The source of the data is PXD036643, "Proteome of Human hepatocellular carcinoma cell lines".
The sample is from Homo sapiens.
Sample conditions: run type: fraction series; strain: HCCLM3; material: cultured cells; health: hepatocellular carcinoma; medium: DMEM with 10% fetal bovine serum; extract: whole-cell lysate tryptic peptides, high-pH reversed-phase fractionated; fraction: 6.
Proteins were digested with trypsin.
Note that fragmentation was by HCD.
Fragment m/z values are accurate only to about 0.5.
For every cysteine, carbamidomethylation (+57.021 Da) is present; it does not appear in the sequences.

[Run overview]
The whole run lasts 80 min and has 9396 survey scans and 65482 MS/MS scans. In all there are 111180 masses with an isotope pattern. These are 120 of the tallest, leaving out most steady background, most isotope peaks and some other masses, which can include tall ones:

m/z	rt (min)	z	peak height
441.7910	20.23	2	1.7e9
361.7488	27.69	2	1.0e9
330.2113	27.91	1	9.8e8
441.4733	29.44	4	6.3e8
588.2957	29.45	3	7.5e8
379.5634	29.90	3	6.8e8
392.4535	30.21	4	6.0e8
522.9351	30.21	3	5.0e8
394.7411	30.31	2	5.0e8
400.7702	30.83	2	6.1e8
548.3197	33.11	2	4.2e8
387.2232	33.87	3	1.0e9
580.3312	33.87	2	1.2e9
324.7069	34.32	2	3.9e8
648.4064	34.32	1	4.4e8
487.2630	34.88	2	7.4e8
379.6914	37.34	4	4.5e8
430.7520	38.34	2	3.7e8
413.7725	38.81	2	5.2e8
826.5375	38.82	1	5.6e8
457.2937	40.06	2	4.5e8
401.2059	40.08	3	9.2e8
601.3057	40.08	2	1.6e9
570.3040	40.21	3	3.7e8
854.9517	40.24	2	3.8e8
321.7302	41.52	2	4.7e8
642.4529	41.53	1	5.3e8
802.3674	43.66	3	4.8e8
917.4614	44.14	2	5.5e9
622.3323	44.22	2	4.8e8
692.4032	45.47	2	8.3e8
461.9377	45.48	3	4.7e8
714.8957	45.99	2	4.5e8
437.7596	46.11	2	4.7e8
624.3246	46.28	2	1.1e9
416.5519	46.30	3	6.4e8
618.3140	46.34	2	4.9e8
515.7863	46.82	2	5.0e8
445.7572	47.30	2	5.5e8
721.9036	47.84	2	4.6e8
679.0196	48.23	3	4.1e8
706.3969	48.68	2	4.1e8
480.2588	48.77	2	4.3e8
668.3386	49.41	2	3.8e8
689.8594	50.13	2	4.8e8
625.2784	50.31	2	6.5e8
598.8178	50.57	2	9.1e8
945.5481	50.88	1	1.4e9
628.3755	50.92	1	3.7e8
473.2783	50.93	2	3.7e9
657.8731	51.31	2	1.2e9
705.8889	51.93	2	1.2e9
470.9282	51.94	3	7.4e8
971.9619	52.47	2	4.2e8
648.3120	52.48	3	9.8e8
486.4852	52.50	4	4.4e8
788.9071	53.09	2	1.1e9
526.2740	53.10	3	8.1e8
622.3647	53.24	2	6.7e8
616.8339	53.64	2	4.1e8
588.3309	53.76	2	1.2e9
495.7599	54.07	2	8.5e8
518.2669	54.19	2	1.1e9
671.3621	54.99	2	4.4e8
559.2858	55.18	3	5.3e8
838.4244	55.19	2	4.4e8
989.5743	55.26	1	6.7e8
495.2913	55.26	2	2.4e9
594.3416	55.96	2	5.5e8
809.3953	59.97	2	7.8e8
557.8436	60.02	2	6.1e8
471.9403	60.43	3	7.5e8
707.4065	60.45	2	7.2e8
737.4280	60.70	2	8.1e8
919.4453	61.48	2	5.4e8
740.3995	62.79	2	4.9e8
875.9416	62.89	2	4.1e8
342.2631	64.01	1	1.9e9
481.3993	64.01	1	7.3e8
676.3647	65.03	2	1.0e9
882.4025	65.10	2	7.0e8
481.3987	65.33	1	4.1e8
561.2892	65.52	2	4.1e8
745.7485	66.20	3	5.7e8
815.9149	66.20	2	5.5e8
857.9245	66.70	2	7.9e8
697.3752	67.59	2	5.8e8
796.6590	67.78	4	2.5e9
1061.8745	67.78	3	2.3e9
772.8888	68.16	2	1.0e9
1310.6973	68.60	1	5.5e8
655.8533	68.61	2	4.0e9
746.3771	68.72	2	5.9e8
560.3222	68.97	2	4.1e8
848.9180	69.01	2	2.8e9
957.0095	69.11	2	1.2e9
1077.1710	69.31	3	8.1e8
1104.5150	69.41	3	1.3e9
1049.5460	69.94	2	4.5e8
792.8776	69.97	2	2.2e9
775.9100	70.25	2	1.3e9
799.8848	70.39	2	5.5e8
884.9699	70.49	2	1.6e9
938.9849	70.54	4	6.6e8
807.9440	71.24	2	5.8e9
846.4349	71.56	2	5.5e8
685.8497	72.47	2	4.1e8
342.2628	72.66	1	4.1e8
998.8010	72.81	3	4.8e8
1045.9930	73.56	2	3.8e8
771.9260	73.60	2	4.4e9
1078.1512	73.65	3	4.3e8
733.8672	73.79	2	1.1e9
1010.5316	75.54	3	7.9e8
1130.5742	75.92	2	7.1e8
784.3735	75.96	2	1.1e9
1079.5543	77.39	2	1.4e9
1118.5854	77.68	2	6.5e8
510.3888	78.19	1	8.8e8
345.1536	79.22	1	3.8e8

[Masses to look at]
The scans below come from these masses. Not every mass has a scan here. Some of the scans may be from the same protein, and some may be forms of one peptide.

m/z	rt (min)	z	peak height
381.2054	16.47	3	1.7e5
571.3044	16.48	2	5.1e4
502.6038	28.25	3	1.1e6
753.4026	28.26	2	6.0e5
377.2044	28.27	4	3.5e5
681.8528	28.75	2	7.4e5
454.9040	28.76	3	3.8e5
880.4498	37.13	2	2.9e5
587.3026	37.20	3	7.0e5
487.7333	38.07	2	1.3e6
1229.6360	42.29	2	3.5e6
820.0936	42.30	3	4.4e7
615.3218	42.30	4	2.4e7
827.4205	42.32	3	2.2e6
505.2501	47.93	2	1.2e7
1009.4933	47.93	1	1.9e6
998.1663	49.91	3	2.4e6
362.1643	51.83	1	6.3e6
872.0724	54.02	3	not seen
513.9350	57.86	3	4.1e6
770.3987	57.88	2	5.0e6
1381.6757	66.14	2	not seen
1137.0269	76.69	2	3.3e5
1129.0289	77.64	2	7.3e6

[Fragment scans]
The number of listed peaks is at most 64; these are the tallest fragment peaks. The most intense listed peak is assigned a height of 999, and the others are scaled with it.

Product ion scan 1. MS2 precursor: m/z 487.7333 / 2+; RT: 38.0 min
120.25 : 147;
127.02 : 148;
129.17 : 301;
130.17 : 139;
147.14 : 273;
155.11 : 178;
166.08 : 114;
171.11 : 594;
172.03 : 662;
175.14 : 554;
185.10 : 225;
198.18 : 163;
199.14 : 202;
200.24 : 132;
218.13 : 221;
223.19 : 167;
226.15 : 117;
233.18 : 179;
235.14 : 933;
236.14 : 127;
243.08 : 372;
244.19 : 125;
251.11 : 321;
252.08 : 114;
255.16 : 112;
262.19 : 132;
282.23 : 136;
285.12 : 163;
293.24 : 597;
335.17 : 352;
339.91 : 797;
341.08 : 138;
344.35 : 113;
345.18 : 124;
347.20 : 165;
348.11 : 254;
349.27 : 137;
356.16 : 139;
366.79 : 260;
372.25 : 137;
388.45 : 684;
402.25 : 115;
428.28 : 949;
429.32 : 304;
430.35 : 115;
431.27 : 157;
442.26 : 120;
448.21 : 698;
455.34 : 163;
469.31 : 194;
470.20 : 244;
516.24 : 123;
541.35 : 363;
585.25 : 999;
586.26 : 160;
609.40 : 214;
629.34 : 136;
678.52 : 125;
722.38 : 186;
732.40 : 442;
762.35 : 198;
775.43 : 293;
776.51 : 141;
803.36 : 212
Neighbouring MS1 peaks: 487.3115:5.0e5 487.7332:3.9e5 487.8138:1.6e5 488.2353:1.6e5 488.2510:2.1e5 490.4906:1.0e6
Call: GNAFHLCR
Certainty: 99%
Next best: none
Protein: Pre-mRNA-processing-splicing factor 8 (PRPF8, Q6P2Q9)
Peak identities:
y4 585.25
y3 448.21
b2 172.03
y4++ 293.24
y1 175.14
y5 732.40
b3 243.08
y2 335.17
y5++ 366.79
y6 803.36
b2-NH3 155.11
y4 isotope 586.26
b3-NH3 226.15
y6++ 402.25

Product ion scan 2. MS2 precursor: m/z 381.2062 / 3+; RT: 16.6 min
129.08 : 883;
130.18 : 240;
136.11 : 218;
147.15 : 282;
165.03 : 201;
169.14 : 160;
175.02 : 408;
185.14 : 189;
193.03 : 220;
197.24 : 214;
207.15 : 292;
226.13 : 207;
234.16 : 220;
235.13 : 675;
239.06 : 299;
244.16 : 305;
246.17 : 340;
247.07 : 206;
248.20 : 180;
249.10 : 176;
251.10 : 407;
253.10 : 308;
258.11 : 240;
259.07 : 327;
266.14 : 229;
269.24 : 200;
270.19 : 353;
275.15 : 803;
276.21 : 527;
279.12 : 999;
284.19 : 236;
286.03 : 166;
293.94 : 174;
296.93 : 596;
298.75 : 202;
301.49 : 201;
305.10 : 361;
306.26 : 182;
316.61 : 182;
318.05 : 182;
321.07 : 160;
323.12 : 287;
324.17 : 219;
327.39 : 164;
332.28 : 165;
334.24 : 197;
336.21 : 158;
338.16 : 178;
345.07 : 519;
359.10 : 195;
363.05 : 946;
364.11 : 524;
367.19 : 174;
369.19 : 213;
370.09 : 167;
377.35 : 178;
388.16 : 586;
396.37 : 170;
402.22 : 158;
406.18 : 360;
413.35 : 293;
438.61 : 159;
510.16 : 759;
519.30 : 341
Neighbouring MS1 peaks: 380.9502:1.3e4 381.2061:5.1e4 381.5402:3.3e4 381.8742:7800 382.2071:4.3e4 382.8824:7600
Call: HHMILPHTR
Certainty: 99%
Next best: none
Protein: FAST kinase domain-containing protein 5, mitochondrial (FASTKD5, Q7L8L6)
Peak identities:
b2 275.15
y2 276.21
y1 175.02
b3 406.18
b4 519.30
y3 413.35

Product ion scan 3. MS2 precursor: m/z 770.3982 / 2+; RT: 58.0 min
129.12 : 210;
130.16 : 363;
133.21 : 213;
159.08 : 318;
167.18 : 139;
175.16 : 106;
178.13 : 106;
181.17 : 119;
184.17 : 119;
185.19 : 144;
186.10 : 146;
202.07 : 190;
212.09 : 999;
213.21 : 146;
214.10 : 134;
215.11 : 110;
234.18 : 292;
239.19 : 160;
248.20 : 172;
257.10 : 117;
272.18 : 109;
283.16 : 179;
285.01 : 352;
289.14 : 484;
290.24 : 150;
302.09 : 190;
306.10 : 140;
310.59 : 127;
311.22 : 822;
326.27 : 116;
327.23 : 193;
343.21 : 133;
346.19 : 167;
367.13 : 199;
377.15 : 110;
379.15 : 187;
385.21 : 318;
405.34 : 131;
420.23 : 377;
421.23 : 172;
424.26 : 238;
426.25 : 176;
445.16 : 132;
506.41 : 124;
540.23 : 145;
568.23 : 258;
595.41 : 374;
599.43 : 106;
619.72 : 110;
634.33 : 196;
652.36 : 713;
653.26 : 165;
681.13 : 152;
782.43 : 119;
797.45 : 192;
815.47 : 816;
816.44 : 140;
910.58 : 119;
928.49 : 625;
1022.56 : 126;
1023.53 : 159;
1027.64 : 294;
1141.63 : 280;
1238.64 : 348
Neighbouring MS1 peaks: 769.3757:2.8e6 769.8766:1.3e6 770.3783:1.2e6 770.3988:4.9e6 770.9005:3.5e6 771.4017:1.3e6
Call: WDPNVLYGPLHTK
Certainty: 99%
Next best: none
Protein: Alpha-aminoadipic semialdehyde dehydrogenase (ALDH7A1, P49419)
Peak identities:
y7 815.47
y6 652.36
y8 928.49
y5 595.41
y11 1238.64
y3 385.21
y9 1027.64
y10 1141.63
y1-H2O 129.12
y6-H2O 634.33
y7-H2O 797.45
b2 302.09
y2 248.20
y6 isotope 653.26
y7 isotope 816.44

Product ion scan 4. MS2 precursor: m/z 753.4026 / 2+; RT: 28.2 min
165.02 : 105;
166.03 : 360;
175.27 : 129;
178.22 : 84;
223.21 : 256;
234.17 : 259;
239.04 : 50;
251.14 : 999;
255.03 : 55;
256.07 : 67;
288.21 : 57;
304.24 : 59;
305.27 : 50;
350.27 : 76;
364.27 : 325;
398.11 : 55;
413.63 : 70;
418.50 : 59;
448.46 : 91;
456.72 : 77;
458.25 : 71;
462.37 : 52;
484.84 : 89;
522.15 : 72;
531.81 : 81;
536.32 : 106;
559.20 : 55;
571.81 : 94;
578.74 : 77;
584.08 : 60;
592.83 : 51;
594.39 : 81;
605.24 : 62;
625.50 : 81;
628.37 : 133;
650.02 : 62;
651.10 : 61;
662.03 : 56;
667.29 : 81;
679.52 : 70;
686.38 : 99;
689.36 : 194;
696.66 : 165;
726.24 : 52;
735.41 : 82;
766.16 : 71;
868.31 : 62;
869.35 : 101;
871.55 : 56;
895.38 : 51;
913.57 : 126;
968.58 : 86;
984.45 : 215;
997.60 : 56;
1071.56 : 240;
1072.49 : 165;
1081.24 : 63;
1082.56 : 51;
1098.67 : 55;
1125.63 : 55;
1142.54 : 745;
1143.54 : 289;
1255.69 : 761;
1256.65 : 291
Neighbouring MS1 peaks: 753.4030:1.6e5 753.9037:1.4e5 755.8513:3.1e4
Call: IHLASACGHTAVLR
Certainty: 99%
Next best: none
Protein: Serine/threonine-protein phosphatase 6 regulatory ankyrin repeat subunit C (ANKRD52, Q8NB46)
Peak identities:
b2 251.14
y12 1255.69
y11 1142.54
b3 364.27
y12 isotope 1256.65
y11 isotope 1143.54
a2 223.21
y10 1071.56
y9 984.45
y6 or y13++ 696.66
y10 isotope 1072.49
y12++ 628.37
y1 175.27
y8 913.57
y10++ 536.32
y11++ 571.81
y8-H2O++ 448.46
b7-H2O or y7-H2O 735.41
b5 522.15
y4 458.25
y6-NH3 679.52
y2 288.21
y5 559.20
y11-NH3 1125.63
y8-H2O 895.38

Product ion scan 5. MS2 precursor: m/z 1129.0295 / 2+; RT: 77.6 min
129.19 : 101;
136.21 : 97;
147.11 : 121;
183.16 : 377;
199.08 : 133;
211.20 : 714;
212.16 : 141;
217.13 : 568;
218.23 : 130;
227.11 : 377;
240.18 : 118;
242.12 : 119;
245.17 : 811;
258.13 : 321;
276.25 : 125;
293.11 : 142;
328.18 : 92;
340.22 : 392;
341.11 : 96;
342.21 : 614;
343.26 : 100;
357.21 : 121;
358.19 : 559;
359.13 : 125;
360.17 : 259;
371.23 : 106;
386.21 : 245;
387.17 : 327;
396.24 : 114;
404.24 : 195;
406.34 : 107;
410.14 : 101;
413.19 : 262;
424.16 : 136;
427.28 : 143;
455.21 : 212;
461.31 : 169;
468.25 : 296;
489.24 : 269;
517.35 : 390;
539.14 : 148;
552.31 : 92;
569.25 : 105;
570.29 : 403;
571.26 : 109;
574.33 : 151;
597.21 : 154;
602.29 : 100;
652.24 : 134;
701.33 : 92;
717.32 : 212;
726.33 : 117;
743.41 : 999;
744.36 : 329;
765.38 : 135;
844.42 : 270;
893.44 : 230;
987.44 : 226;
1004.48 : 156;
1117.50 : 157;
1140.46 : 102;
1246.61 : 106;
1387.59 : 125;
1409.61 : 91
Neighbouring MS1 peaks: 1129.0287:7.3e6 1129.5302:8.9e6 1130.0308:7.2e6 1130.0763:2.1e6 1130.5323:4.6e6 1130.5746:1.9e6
Call: FPLMLDMYELCTPELQEK
Certainty: 99%
Next best: none
Protein: Ubiquitin carboxyl-terminal hydrolase 14 (USP14, P54578)
Peak identities:
y6 743.41
b2 245.17
a2 217.13
b3 358.19
b3-H2O 340.22
y4 517.35
b2-H2O 227.11
y6 isotope 744.36
y3-NH3 387.17
y2-H2O 258.13
y7 844.42
b4 489.24
y3-H2O 386.21
y8-NH3 987.44
b6 717.32
y3 404.24
a4 461.31
y9 1117.50
y8 1004.48
a5 574.33
y2 276.25
b3 isotope 359.13
y1 147.11
y6-NH3 726.33
y10 1246.61
b9 1140.46
y1-H2O 129.19
b5 602.29
imm(Y) 136.21
y11 1409.61

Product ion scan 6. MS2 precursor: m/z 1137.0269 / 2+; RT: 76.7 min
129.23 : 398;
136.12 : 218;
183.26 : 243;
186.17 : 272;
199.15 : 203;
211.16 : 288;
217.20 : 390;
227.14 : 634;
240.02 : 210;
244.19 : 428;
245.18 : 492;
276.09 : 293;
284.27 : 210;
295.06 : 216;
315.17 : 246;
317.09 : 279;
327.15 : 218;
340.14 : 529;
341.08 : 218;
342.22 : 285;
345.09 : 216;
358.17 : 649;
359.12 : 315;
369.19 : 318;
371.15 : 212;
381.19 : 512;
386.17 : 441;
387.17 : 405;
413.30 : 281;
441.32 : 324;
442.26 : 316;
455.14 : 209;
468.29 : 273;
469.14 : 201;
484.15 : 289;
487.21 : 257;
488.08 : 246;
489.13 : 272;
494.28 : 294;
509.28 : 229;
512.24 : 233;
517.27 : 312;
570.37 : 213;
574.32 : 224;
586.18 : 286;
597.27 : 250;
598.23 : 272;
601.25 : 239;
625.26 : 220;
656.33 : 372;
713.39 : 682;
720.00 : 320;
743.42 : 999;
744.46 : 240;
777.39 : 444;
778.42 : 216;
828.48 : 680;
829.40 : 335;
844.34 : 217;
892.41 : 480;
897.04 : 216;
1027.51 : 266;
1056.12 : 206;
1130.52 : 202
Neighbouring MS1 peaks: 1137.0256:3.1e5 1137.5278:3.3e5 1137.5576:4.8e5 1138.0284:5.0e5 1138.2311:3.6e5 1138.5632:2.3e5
Relative to scan 5, the neutral mass is about 15.99 Da heavier. Recurring here: scan 5's b2, b3, b4, y2, y4, y6 and y7.
Call: FPLMLDM[Oxidation]YELCTPELQEK
Certainty: 85%
Next best: FPLM[Oxidation]LDMYELCTPELQEK (10%)
Protein: Ubiquitin carboxyl-terminal hydrolase 14 (USP14, P54578)
Peak identities (top candidate):
y6 743.42
b3 358.17
b2-H2O 227.14
b3-H2O 340.14
b2 245.18
a2 217.20
y4 517.27
y2 276.09
b4 489.13
b8 1027.51
y6 isotope 744.46
a5 574.32
imm(Y) 136.12
y7 844.34

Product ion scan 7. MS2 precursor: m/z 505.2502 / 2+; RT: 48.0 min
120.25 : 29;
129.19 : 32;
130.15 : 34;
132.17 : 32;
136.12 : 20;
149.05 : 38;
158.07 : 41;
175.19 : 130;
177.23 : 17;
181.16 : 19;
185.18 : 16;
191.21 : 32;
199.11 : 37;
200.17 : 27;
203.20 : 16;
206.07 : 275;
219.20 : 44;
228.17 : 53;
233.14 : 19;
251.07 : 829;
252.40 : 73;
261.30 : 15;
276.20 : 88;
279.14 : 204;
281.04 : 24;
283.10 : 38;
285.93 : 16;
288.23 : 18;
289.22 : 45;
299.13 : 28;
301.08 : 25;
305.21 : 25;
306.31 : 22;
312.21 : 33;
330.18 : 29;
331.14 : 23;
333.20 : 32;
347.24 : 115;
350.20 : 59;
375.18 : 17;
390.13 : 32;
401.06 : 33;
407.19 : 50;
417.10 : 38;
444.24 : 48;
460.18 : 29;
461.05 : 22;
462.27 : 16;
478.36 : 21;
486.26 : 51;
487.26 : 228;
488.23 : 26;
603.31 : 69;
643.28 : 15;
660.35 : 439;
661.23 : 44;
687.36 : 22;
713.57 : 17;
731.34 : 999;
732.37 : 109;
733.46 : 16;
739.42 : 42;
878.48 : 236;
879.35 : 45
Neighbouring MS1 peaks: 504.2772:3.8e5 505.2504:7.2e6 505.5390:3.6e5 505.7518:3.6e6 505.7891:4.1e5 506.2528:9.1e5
Call: MFAGVPTMR
Certainty: 99%
Next best: none
Protein: Surfeit locus protein 4 (SURF4, O15260)
Peak identities:
y7 731.34
a2 251.07
y6 660.35
y8 878.48
y4-NH3 487.26
b2 279.14
y1 175.19
y7 isotope 732.37
b3 350.20
y4-H2O 486.26
y2-NH3 289.22
y8 isotope 879.35
y6 isotope 661.23
y1-NH3 158.07

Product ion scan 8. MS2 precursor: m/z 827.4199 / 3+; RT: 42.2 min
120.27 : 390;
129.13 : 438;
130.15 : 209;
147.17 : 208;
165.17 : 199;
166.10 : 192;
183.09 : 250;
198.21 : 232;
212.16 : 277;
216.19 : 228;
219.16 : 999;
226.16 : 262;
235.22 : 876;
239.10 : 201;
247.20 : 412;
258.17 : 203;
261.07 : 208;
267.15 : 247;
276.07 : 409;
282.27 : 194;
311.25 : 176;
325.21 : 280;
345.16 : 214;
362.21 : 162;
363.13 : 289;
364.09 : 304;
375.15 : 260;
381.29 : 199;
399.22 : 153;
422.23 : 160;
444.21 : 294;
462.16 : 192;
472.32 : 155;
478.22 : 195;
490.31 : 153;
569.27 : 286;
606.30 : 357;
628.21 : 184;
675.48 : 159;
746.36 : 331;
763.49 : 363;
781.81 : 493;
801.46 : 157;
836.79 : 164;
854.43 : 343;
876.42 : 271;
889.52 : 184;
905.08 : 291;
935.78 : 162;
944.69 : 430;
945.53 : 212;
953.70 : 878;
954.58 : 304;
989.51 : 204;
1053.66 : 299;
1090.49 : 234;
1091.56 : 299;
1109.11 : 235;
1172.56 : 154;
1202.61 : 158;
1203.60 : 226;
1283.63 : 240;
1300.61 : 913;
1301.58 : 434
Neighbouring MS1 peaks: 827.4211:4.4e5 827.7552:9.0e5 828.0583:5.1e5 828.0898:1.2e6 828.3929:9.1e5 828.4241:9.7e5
Call: no reliable match

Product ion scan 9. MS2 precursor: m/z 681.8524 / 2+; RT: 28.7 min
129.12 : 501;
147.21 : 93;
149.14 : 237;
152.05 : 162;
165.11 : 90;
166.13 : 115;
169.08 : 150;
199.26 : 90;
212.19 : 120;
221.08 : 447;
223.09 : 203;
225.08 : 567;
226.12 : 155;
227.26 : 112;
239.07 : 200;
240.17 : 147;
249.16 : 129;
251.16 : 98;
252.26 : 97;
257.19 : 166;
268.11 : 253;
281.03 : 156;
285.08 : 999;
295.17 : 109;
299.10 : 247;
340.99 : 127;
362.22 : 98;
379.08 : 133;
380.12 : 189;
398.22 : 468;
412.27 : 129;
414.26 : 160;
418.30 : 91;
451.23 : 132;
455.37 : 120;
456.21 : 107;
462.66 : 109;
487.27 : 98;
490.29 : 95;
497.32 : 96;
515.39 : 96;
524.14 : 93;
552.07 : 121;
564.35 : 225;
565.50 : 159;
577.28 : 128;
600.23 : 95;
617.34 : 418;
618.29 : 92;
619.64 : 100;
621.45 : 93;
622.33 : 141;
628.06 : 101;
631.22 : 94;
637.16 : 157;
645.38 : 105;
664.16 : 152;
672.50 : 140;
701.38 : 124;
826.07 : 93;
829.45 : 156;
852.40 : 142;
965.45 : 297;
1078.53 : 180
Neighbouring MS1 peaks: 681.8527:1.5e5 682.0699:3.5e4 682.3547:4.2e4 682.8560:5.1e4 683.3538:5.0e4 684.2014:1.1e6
Call: FHILSSTSQTNK
Certainty: 99%
Next best: none
Protein: A-kinase anchor protein 13 (AKAP13, Q12802)
Peak identities:
b2 285.08
y1-H2O 129.12
b3 398.22
y9 965.45
b3-H2O 380.12
y10 1078.53
a2 257.19
y8 852.40
y5 577.28
y3 362.22
y4 490.29
y1 147.21

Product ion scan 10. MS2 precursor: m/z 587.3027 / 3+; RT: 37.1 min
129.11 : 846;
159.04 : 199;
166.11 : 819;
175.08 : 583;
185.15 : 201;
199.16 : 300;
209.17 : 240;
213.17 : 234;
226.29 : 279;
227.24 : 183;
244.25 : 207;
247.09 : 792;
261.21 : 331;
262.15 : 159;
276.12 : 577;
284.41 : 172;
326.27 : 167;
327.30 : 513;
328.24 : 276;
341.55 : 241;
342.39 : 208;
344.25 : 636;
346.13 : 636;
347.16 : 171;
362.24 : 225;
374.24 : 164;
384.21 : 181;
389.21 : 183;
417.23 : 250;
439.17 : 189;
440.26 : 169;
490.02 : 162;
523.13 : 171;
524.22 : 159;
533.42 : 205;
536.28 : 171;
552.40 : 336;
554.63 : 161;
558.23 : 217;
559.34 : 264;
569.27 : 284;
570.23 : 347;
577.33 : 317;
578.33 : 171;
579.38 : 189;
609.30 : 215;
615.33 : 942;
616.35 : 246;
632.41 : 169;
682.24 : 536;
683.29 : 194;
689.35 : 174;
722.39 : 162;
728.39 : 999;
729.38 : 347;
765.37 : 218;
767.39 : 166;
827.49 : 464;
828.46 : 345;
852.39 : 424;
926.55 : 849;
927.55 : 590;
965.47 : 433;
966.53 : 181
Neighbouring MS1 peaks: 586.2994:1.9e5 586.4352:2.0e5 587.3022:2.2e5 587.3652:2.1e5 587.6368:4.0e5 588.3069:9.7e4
Against scan 9, the neutral mass is about 397.20 Da heavier. Recurring here: scan 9's y3, y5, y8 and y9.
Call: DKGPFHILSSTSQTNK
Certainty: 99%
Next best: none
Protein: A-kinase anchor protein 13 (AKAP13, Q12802)
Peak identities:
y1-H2O 129.11
b6 or y12++ 682.24
y9 965.47
y8 852.39
y2 261.21
y5 577.33
y3 362.24
y7 765.37
y9 isotope 966.53
a7 767.39

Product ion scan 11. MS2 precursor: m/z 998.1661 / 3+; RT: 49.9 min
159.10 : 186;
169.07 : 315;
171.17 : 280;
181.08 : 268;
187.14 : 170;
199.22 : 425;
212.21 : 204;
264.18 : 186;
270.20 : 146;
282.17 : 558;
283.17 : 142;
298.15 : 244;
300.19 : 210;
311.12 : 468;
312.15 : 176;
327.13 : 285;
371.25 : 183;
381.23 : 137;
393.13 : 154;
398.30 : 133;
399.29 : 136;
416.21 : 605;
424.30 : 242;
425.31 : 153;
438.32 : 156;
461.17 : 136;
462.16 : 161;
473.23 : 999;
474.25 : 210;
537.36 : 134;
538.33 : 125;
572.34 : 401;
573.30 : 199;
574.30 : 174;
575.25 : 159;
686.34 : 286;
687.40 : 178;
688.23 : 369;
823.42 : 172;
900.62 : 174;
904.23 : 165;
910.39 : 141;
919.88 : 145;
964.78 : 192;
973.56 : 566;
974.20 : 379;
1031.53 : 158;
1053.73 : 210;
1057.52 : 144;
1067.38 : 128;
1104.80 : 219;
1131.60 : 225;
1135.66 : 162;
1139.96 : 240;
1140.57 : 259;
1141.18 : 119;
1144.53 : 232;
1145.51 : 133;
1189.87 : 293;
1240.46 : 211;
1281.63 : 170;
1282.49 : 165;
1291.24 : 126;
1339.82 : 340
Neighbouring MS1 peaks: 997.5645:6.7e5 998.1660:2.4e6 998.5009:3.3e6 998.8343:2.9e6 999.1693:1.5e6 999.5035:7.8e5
Call: VLETVFDEVIM[Oxidation]VDVLDSGDSAHLTLMK
Certainty: 50%
Next best: VLETVFDEVIMVDVLDSGDSAHLTLM[Oxidation]K (10%)
Protein: Glycogenin-1 (GYG1, P46976), if the peptide is right
Peak identities (top candidate):
y8 900.62

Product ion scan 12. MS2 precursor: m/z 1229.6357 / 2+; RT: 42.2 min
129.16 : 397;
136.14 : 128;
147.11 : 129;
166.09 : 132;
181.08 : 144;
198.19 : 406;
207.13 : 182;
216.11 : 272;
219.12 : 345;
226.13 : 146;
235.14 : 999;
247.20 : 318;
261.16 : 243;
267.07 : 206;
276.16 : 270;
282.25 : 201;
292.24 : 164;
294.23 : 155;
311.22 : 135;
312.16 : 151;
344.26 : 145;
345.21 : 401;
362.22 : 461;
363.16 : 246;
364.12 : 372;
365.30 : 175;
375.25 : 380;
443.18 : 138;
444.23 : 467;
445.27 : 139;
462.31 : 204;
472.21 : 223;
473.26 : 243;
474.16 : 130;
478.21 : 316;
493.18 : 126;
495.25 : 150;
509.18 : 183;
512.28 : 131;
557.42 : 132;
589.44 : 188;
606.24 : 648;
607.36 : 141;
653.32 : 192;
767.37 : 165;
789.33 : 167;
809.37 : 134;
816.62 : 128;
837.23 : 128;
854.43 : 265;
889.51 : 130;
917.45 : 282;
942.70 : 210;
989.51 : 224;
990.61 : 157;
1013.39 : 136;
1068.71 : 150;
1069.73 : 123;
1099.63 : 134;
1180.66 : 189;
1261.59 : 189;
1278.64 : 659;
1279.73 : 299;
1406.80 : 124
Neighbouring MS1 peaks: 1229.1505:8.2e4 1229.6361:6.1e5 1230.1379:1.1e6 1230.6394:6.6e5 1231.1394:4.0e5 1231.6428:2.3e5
Call: VFQSLPHENKPLTLSNYQTNK
Certainty: 99%
Next best: none
Protein: Cystatin-B (CSTB, P04080)
Peak identities:
y11 1278.64
b4-H2O 444.23
y3 362.22
y3-NH3 345.21
y1-H2O 129.16
b3 375.25
a2 219.12
b2 247.20
y11 isotope 1279.73
y7 854.43
y4-NH3 473.26
y2 261.16
y16++ 942.70
b4 462.31
y5 653.32
b10 1180.66
y6 767.37
y3-H2O 344.26
b7 809.37
b19++ 1099.63
b5-H2O 557.42
y1 147.11
y14-H2O++ 816.62
imm(Y) 136.14
y12 1406.80

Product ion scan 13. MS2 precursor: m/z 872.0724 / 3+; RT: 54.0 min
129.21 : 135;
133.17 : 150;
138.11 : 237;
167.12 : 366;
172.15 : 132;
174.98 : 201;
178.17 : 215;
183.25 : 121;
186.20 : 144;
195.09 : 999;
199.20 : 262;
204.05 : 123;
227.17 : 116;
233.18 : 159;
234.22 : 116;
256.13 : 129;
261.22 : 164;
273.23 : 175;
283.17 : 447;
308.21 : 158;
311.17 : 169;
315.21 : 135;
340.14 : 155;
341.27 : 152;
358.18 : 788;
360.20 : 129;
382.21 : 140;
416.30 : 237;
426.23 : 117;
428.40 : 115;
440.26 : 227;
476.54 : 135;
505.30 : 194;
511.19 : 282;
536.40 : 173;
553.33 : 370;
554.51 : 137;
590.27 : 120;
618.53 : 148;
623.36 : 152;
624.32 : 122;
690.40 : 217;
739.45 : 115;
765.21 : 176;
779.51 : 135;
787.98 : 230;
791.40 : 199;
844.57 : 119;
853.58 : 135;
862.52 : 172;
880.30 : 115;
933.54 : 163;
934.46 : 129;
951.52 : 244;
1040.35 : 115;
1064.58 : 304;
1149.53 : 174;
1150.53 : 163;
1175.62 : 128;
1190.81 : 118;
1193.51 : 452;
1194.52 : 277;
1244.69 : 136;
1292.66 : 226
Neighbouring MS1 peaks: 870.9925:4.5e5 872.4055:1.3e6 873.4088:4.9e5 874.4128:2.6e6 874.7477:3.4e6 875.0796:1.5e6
Call: GHYFLFDCPGQVELCTHHGALR
Certainty: 99%
Next best: none
Protein: GPN-loop GTPase 2 (GPN2, Q9H9Y4)
Peak identities:
b2 195.09
b3 358.18
y10 1193.51
y5 553.33
a2 167.12
y9 1064.58
y8 951.52
y4 416.30
y14++ 787.98
y11 1292.66
y6 690.40
y1 174.98
y7 791.40
b4 505.30
b3-H2O 340.14
y5 isotope 554.51
y10-H2O 1175.62
b7 880.30
b8 1040.35
y13++ 739.45

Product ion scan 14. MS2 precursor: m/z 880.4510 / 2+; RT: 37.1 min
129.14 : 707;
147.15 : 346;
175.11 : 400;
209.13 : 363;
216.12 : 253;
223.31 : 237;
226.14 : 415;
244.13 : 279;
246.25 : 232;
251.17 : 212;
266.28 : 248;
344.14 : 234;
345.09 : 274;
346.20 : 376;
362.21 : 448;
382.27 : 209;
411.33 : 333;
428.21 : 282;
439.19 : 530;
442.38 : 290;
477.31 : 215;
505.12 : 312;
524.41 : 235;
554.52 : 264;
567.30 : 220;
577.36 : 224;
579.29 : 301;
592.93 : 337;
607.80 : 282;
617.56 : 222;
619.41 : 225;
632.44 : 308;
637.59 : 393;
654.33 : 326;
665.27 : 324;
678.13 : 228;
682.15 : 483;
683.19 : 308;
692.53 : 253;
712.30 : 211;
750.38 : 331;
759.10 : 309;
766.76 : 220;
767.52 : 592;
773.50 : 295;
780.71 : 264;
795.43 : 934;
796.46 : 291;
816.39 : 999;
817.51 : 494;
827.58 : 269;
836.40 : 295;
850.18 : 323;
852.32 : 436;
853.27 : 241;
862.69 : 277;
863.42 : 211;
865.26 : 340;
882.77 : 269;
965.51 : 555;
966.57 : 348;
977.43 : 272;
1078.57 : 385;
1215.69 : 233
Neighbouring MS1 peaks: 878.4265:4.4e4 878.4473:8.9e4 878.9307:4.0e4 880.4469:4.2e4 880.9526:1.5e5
The same neutral mass as scan 10, in a different charge state and at about the same time. Recurring here: that scan's y3, y5, y8 and y9.
Call: DKGPFHILSSTSQTNK
Certainty: 98%
Next best: none
Protein: A-kinase anchor protein 13 (AKAP13, Q12802)
Peak identities:
b7 795.43
y1-H2O 129.14
y9 965.51
y12++ or b6 682.15
y3 362.21
y8 852.32
b2-H2O 226.14
y10 1078.57
y9 isotope 966.57
y1 147.15
a6 654.33
b6-NH3 665.27
y14++ 759.10
b7 isotope 796.46
b2 244.13
y3-NH3 345.09
b9-H2O 977.43
a2 216.12
y8 isotope 853.27
y3-H2O 344.14
y11 1215.69
y5 577.36

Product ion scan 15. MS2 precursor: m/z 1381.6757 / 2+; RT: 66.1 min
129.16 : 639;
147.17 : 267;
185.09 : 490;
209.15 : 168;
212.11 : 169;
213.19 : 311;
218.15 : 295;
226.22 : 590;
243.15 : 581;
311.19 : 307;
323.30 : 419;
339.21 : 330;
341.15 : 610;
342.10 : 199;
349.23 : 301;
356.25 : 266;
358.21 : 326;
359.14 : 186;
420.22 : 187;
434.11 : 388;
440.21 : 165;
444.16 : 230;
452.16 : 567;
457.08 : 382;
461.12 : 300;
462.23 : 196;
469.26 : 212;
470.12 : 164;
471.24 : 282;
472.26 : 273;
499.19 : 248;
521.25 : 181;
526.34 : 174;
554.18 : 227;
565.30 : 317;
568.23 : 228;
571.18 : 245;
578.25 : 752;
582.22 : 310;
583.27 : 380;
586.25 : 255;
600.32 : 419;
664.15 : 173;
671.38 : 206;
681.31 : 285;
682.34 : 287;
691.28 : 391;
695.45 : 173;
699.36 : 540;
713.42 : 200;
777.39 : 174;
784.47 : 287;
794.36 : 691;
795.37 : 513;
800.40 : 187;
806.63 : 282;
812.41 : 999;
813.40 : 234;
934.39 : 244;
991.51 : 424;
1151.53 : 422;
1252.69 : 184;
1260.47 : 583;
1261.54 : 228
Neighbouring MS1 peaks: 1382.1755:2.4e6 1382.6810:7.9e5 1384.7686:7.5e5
Call: VLEDNKLPGAICSLTCGGADIGTAMAK
Certainty: 99%
Next best: none
Protein: Alpha-aminoadipic semialdehyde dehydrogenase (ALDH7A1, P49419)
Peak identities:
b7 812.41
y6 578.25
b7-H2O 794.36
y1-H2O 129.16
b6 699.36
a2 185.09
y11 991.51
y12 1151.53
y7 691.28
b4 457.08
b2 213.19
y3 349.23
y2 218.15
a7 784.47
b6-NH3 682.34
b6-H2O 681.31
y1 147.17
b5 571.18
y10 934.39
b7 isotope 813.40
b5-NH3 554.18
a6 671.38
y4 420.22
y13 1252.69
y5 521.25
b4-NH3 440.21

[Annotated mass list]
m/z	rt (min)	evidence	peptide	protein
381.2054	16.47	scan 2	HHMILPHTR	FASTKD5
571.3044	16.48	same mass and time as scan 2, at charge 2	HHMILPHTR	FASTKD5
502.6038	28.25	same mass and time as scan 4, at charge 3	IHLASACGHTAVLR	ANKRD52
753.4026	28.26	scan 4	IHLASACGHTAVLR	ANKRD52
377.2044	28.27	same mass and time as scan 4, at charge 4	IHLASACGHTAVLR	ANKRD52
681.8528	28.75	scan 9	FHILSSTSQTNK	AKAP13
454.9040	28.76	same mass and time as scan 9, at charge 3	FHILSSTSQTNK	AKAP13
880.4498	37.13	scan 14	DKGPFHILSSTSQTNK	AKAP13
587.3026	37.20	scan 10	DKGPFHILSSTSQTNK	AKAP13
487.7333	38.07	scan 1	GNAFHLCR	PRPF8
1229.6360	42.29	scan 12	VFQSLPHENKPLTLSNYQTNK	CSTB
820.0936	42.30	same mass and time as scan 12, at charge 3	VFQSLPHENKPLTLSNYQTNK	CSTB
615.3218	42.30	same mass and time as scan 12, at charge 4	VFQSLPHENKPLTLSNYQTNK	CSTB
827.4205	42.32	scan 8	unknown	-
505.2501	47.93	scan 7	MFAGVPTMR	SURF4
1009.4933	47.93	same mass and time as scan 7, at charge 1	MFAGVPTMR	SURF4
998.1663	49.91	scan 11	VLETVFDEVIM[Oxidation]VDVLDSGDSAHLTLMK (only a guess)	GYG1, if the peptide is right
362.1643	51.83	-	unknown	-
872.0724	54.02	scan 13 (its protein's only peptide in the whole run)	GHYFLFDCPGQVELCTHHGALR	GPN2 (rests on one peptide)
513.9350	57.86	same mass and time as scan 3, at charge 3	WDPNVLYGPLHTK	ALDH7A1
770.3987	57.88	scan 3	WDPNVLYGPLHTK	ALDH7A1
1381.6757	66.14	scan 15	VLEDNKLPGAICSLTCGGADIGTAMAK	ALDH7A1
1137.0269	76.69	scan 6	FPLMLDM[Oxidation]YELCTPELQEK (site uncertain)	USP14
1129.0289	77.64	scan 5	FPLMLDMYELCTPELQEK	USP14

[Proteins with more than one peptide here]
- Scans 3 and 15: 2 peptides of Alpha-aminoadipic semialdehyde dehydrogenase (ALDH7A1, P49419). These scans cover residues 237-263 and 363-375 of its 539 residues.
- Scans 9, 10 and 14: 2 peptides of A-kinase anchor protein 13 (AKAP13, Q12802). These scans cover residues 2740-2755 of its 2813 residues.